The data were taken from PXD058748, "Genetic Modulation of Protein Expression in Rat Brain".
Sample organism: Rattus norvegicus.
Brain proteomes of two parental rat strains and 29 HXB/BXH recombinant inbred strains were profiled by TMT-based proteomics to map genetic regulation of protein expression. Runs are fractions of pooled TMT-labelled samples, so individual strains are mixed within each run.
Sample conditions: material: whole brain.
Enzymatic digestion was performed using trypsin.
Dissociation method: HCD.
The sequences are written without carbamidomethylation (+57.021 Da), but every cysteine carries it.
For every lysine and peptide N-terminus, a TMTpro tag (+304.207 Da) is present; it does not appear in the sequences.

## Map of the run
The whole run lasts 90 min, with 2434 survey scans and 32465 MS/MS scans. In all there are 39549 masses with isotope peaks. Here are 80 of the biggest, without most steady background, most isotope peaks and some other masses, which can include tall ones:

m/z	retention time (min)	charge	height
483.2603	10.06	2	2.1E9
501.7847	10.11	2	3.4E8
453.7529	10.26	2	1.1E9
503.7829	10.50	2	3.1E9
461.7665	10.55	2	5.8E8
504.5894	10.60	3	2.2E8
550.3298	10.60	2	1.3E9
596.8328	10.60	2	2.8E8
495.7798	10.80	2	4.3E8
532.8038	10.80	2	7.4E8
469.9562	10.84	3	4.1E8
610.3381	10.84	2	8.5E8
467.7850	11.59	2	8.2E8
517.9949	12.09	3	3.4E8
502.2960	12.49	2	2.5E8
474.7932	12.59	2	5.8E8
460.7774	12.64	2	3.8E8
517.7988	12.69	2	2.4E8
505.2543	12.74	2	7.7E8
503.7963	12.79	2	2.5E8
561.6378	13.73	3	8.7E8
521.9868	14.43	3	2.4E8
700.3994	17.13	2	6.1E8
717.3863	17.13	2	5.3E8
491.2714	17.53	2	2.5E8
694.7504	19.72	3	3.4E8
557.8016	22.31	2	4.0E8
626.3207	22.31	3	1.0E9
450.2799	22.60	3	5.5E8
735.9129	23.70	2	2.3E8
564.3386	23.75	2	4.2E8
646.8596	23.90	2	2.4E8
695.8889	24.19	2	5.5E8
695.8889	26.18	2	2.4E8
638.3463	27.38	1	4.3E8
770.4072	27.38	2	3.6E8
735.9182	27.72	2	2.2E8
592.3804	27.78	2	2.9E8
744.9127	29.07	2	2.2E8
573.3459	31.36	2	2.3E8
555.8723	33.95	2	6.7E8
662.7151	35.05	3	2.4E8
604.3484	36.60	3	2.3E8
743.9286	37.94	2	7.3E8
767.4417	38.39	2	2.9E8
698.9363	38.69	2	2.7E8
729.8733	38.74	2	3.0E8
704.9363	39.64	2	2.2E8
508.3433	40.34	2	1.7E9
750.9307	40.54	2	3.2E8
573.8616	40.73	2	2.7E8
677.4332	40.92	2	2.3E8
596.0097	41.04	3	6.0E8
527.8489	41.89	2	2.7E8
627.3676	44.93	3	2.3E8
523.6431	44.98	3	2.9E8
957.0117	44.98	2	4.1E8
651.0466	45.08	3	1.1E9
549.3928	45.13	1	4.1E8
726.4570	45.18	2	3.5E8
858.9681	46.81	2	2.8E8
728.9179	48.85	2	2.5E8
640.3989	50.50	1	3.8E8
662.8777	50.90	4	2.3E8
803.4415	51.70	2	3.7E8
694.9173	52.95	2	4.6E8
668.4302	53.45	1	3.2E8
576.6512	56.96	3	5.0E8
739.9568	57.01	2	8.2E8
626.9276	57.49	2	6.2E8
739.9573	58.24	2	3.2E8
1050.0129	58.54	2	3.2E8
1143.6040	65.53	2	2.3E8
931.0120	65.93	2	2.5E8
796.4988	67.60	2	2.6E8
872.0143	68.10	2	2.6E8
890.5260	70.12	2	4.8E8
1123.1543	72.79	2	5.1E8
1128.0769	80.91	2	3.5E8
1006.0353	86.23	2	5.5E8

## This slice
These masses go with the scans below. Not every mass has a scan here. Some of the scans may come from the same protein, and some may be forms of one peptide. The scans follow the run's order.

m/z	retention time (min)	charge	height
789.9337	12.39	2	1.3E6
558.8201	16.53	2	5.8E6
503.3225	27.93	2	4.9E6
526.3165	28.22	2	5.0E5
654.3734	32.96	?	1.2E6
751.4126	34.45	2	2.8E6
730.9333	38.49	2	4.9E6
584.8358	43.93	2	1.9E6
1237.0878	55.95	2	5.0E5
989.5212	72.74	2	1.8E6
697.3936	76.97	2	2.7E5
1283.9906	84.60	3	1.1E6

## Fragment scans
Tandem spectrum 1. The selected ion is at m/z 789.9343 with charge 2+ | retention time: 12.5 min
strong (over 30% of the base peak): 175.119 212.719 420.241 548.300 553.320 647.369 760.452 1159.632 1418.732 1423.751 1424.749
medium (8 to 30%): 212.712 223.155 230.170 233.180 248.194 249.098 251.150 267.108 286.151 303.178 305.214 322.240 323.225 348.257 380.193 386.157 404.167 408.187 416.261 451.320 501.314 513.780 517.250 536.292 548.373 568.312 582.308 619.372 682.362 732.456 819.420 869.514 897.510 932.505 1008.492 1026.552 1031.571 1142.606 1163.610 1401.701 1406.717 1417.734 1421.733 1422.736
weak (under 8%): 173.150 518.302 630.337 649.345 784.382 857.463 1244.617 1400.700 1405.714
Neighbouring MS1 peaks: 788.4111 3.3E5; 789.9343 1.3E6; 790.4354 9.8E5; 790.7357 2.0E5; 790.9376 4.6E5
Assignment: DQVLHEHIQR
Reliability: 99%
From: GTPase activating protein and VPS9 domains 1 (Gapvd1, A0A8I5Y674)
Fragment ions:
* 175.12 = y1
* 223.16 = int(LH-CO)
* 249.10 = int(HE-H2O)
* 251.15 = int(LH)
* 267.11 = int(HE)
* 286.15 = y2-NH3
* 303.18 = y2
* 305.21 = whole tag
* 380.19 = int(LHE)
* 386.16 = int(HEH-H2O)
* 404.17 = int(HEH)
* 416.26 = y3
* 420.24 = b1
* 513.78 = b6++
* 517.25 = int(LHEH)
* 536.29 = y4-NH3
* 548.30 = b2
* 553.32 = y4
* 582.31 = b7++
* 619.37 = a3
* 630.34 = b3-NH3
* 647.37 = b3
* 682.36 = y5
* 732.46 = a4
* 760.45 = b4
* 819.42 = y6
* 869.51 = a5
* 897.51 = b5
* 932.51 = y7
* 1026.55 = b6
* 1031.57 = y8
* 1142.61 = y9-NH3
* 1159.63 = y9
* 1163.61 = b7

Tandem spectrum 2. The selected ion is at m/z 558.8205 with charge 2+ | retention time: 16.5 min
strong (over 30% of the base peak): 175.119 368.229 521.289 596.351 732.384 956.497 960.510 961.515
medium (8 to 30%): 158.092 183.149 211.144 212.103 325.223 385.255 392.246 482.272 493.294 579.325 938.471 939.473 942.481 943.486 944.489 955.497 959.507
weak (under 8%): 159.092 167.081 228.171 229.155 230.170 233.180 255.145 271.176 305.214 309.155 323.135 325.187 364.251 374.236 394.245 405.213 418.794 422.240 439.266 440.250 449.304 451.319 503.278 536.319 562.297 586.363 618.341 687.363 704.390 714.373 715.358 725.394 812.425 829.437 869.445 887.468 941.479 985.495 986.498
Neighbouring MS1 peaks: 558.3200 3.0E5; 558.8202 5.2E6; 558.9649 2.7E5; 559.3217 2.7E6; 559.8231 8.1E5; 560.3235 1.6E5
Assignment: SEPNPLR
Reliability: 99%
From: Small integral membrane protein 18 (Smim18, M0R8L5)
Fragment ions:
* 158.09 = y1-NH3
* 175.12 = y1
* 183.15 = int(PL-CO)
* 211.14 = int(PL)
* 212.10 = int(PN)
* 271.18 = y2-NH3
* 305.21 = whole tag
* 309.16 = int(PNP)
* 325.19 = int(NPL)
* 364.25 = a1
* 368.23 = y3-NH3
* 385.26 = y3
* 392.25 = b1
* 422.24 = int(PNPL)
* 482.27 = y4-NH3
* 493.29 = a2
* 503.28 = b2-H2O
* 521.29 = b2
* 579.33 = y5-NH3
* 596.35 = y5
* 618.34 = b3
* 704.39 = a4
* 714.37 = b4-H2O
* 715.36 = b4-NH3
* 725.39 = y6
* 732.38 = b4
* 829.44 = b5

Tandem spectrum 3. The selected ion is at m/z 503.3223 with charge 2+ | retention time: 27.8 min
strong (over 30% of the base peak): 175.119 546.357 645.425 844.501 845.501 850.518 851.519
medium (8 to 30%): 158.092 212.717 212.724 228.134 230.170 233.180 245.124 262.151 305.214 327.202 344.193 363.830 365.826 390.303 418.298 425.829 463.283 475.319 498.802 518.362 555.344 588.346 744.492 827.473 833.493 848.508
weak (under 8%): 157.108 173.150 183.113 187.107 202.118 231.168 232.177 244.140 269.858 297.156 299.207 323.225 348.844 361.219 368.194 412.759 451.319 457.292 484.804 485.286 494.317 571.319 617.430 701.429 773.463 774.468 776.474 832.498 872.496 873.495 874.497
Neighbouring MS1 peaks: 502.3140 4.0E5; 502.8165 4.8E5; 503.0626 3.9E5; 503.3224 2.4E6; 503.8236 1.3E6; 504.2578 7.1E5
Assignment: LAGVVSR
Reliability: 90%
From: Pleckstrin homology domain-containing family G member 5 (Plekhg5, Q6RFZ7)
Fragment ions:
* 157.11 = y1-H2O
* 158.09 = y1-NH3
* 175.12 = y1
* 228.13 = int(AGV)
* 244.14 = y2-H2O
* 245.12 = y2-NH3
* 262.15 = y2
* 305.21 = whole tag
* 327.20 = int(AGVV)
* 344.19 = y3-NH3
* 361.22 = y3
* 390.30 = a1
* 418.30 = b1
* 494.32 = precursor-H2O++
* 518.36 = a3
* 546.36 = b3
* 571.32 = y6-NH3
* 588.35 = y6
* 617.43 = a4
* 645.43 = b4
* 744.49 = b5

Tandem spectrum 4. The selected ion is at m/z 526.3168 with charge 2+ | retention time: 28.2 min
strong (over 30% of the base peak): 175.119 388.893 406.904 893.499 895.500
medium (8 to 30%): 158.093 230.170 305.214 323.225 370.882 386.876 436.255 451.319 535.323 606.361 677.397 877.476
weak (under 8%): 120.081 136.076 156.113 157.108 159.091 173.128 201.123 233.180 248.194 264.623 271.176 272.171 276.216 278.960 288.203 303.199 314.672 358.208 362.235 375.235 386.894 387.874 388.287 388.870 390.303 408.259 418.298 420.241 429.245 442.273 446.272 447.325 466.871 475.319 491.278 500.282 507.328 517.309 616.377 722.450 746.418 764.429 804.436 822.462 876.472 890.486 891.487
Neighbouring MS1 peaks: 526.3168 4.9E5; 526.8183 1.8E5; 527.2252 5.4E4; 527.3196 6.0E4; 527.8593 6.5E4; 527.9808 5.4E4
Assignment: MVAASIR
Reliability: 99%
From: Bleomycin hydrolase (Blmh, P70645)
Fragment ions:
* 157.11 = y1-H2O
* 158.09 = y1-NH3
* 175.12 = y1
* 271.18 = y2-NH3
* 288.20 = y2
* 305.21 = whole tag
* 358.21 = y3-NH3
* 375.24 = y3
* 408.26 = a1
* 429.25 = y4-NH3
* 436.26 = b1
* 446.27 = y4
* 500.28 = y5-NH3
* 507.33 = a2
* 517.31 = y5
* 535.32 = b2
* 606.36 = b3
* 616.38 = y6
* 677.40 = b4
* 746.42 = b5-H2O
* 764.43 = b5

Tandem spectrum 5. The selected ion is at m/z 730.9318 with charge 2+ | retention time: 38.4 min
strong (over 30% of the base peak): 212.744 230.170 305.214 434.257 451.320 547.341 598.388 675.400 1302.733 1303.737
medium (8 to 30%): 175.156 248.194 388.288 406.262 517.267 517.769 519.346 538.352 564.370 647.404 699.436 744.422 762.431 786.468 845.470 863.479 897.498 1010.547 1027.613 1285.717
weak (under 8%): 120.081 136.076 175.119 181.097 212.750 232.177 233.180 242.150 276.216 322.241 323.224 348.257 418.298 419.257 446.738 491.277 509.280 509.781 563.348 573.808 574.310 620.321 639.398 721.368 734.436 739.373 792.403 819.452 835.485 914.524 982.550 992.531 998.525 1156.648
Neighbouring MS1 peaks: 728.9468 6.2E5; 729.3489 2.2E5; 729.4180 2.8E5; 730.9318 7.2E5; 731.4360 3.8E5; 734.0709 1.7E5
Assignment: ELQSTFK
Reliability: 99%
From: EF-hand domain-containing protein D2 (Efhd2, Q4FZY0)
Fragment ions:
* 120.08 = imm(F)
* 242.15 = int(LQ)
* 305.21 = whole tag
* 406.26 = a1
* 434.26 = b1
* 451.32 = y1
* 519.35 = a2
* 547.34 = b2
* 598.39 = y2
* 647.40 = a3
* 675.40 = b3
* 699.44 = y3
* 734.44 = a4
* 744.42 = b4-H2O
* 762.43 = b4
* 786.47 = y4
* 835.49 = a5
* 845.47 = b5-H2O
* 863.48 = b5
* 897.50 = y5-NH3
* 914.52 = y5
* 982.55 = a6
* 992.53 = b6-H2O
* 1010.55 = b6
* 1027.61 = y6

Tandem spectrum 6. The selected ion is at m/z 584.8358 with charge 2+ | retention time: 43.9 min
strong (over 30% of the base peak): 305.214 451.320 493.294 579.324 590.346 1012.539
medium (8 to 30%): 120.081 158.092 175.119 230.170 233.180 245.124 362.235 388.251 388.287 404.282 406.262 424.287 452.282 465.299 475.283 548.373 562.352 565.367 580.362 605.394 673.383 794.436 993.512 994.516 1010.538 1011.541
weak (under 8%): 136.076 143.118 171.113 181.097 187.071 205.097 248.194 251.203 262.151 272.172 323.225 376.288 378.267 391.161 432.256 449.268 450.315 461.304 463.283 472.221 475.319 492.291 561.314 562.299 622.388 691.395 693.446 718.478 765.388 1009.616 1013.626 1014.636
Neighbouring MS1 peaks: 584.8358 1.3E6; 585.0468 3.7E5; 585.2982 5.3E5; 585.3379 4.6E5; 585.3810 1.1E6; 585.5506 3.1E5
Assignment: VADFGLSR
Reliability: 95%
From: Tyrosine-protein kinase (Q2PYT3) (or a close relative)
Fragment ions:
* 120.08 = imm(F)
* 158.09 = y1-NH3
* 175.12 = y1
* 245.12 = y2-NH3
* 262.15 = y2
* 305.21 = whole tag
* 376.29 = a1
* 391.16 = int(ADFG)
* 404.28 = b1
* 432.26 = y4
* 475.32 = b2
* 561.31 = y5-H2O
* 562.30 = y5-NH3
* 562.35 = a3
* 579.32 = y5
* 590.35 = b3
* 765.39 = y7
* 794.44 = b5

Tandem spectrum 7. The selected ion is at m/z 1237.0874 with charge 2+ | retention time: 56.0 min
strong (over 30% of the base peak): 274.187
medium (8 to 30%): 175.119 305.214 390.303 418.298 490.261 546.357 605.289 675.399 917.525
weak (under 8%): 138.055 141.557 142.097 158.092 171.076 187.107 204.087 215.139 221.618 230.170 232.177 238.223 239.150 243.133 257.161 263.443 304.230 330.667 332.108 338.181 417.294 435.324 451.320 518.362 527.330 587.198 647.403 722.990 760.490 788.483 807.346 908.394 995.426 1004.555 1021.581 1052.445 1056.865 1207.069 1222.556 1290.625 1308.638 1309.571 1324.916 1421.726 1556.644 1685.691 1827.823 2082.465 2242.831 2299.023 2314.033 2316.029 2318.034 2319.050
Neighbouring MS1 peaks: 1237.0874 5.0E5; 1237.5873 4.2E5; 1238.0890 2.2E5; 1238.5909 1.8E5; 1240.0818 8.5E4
Assignment: LQELESCSGLGSTSDDTDVR
Reliability: 99%
From: GTPase activating protein and VPS9 domains 1 (Gapvd1, A0A8I5Y674)
Fragment ions:
* 158.09 = y1-NH3
* 175.12 = y1
* 215.14 = int(EL-CO)
* 243.13 = int(EL)
* 257.16 = y2-NH3
* 274.19 = y2
* 305.21 = whole tag
* 332.11 = int(DDT)
* 390.30 = a1
* 418.30 = b1
* 490.26 = y4
* 518.36 = a2
* 546.36 = b2
* 605.29 = y5
* 647.40 = a3
* 675.40 = b3
* 760.49 = a4
* 788.48 = b4
* 807.35 = y7
* 908.39 = y8
* 917.53 = b5
* 995.43 = y9
* 1004.56 = b6
* 1052.45 = y10
* 1222.56 = y12
* 1290.63 = b9-H2O
* 1308.64 = b9
* 1421.73 = b10
* 1556.64 = y15
* 1685.69 = y16

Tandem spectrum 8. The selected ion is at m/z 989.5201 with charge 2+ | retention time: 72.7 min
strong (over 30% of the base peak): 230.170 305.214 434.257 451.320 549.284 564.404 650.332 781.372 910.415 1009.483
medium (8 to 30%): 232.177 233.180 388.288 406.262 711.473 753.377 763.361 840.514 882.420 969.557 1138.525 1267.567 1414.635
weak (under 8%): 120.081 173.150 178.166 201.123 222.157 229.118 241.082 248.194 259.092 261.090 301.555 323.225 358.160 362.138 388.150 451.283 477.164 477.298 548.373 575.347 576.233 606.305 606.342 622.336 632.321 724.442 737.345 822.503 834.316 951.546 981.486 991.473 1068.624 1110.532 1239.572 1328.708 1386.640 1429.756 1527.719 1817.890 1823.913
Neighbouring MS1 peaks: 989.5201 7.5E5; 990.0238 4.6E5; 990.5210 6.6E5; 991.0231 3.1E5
Assignment: EDTMEVEEFLK
Reliability: 99%
From: Tyrosine-protein kinase (Q2PYT3)
Fragment ions:
* 120.08 = imm(F)
* 201.12 = int(EV-CO)
* 229.12 = int(EV)
* 241.08 = int(EE-H2O)
* 259.09 = int(EE)
* 261.09 = int(ME)
* 305.21 = whole tag
* 358.16 = int(EVE)
* 362.14 = int(TME)
* 406.26 = a1
* 434.26 = b1
* 451.32 = y1
* 477.16 = int(DTME)
* 549.28 = b2
* 564.40 = y2
* 622.34 = a3
* 632.32 = b3-H2O
* 650.33 = b3
* 711.47 = y3
* 753.38 = a4
* 763.36 = b4-H2O
* 781.37 = b4
* 822.50 = y4-H2O
* 840.51 = y4
* 882.42 = a5
* 910.42 = b5
* 951.55 = y5-H2O
* 969.56 = y5
* 981.49 = a6
* 991.47 = b6-H2O
* 1009.48 = b6
* 1068.62 = y6
* 1110.53 = a7
* 1138.53 = b7
* 1239.57 = a8
* 1267.57 = b8
* 1328.71 = y8
* 1386.64 = a9
* 1414.64 = b9
* 1429.76 = y9
* 1527.72 = b10

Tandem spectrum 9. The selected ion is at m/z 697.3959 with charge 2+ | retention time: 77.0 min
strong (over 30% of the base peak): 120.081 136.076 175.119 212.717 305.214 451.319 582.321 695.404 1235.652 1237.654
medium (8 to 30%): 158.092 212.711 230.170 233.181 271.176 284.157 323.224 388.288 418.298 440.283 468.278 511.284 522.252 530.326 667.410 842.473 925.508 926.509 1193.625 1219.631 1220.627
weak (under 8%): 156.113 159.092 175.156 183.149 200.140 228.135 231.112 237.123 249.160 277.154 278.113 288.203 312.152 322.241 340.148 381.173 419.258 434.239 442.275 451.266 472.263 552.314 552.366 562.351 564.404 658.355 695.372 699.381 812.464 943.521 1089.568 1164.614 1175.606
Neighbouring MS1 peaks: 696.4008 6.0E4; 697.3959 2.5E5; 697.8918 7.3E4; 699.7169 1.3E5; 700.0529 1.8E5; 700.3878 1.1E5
Assignment: YNIFTYLR
Reliability: 99%
From: Metabotropic glutamate receptor 2 (Grm2, P31421)
Fragment ions:
* 120.08 = imm(F)
* 136.08 = imm(Y)
* 158.09 = y1-NH3
* 175.12 = y1
* 271.18 = y2-NH3
* 288.20 = y2
* 305.21 = whole tag
* 434.24 = y3-NH3
* 440.28 = a1
* 451.27 = y3
* 468.28 = b1
* 552.31 = y4
* 582.32 = b2
* 667.41 = a3
* 695.40 = b3
* 699.38 = y5
* 812.46 = y6
* 842.47 = b4
* 925.51 = b5-H2O
* 926.51 = y7
* 943.52 = b5

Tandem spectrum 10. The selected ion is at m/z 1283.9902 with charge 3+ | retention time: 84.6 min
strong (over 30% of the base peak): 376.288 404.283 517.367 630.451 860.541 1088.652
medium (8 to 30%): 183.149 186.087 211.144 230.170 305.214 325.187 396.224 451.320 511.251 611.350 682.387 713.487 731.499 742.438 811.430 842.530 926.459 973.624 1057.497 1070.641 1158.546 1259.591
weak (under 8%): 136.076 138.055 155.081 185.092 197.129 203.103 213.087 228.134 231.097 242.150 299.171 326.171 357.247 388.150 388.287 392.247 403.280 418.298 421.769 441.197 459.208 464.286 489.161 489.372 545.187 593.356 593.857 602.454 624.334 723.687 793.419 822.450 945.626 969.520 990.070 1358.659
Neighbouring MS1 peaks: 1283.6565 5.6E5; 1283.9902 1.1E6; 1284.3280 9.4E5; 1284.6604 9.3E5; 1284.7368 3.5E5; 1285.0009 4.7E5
Assignment: VIITEIDPINALQAAM(ox)EGYEVTTMDEACK
Reliability: 99%
From: Adenosylhomocysteinase (Ahcy, P10760)
Fragment ions:
* 136.08 = imm(Y)
* 183.15 = int(PI-CO)
* 185.09 = int(DP-CO)
* 186.09 = int(NA)
* 203.10 = int(TT)
* 211.14 = int(PI)
* 213.09 = int(DP)
* 228.13 = int(IN)
* 231.10 = int(TE)
* 242.15 = int(LQ)
* 299.17 = int(INA)
* 305.21 = whole tag
* 325.19 = int(PIN)
* 326.17 = int(IDP)
* 376.29 = a1
* 396.22 = int(PINA)
* 404.28 = b1
* 451.32 = y1
* 459.21 = int(TEID)
* 489.37 = a2
* 517.37 = b2
* 602.45 = a3
* 611.35 = y2
* 630.45 = b3
* 682.39 = y3
* 713.49 = b4-H2O
* 731.50 = b4
* 793.42 = y4-H2O
* 811.43 = y4
* 842.53 = b5-H2O
* 860.54 = b5
* 926.46 = y5
* 945.63 = a6
* 973.62 = b6
* 1057.50 = y6
* 1070.64 = b7-H2O
* 1088.65 = b7
* 1158.55 = y7
* 1259.59 = y8
* 1358.66 = y9

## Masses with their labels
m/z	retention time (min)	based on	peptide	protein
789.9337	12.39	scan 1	DQVLHEHIQR	Gapvd1
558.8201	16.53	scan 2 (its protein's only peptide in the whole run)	SEPNPLR	Smim18 (rests on one peptide)
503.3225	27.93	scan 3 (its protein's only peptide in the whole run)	LAGVVSR	Plekhg5 (rests on one peptide)
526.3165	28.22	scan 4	MVAASIR	Blmh
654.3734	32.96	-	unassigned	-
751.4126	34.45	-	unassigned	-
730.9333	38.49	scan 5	ELQSTFK	Efhd2
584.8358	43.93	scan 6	VADFGLSR	Tyrosine-protein kinase (Q2PYT3) (or a close relative)
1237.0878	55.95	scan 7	LQELESCSGLGSTSDDTDVR	Gapvd1
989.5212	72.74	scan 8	EDTMEVEEFLK	Tyrosine-protein kinase (Q2PYT3)
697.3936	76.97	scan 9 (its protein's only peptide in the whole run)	YNIFTYLR	Grm2 (rests on one peptide)
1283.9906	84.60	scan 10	VIITEIDPINALQAAM(ox)EGYEVTTMDEACK	Ahcy

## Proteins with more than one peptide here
- Scans 1 and 7: 2 peptides of GTPase activating protein and VPS9 domains 1 (Gapvd1, A0A8I5Y674). These scans cover residues 762-781 and 1320-1329 of its 1457 residues.
- Scans 6 and 8: 2 peptides of Tyrosine-protein kinase (Q2PYT3). These scans cover residues 294-304 and 398-405 of its 1144 residues. 1 of the peptides could also come from a close relative.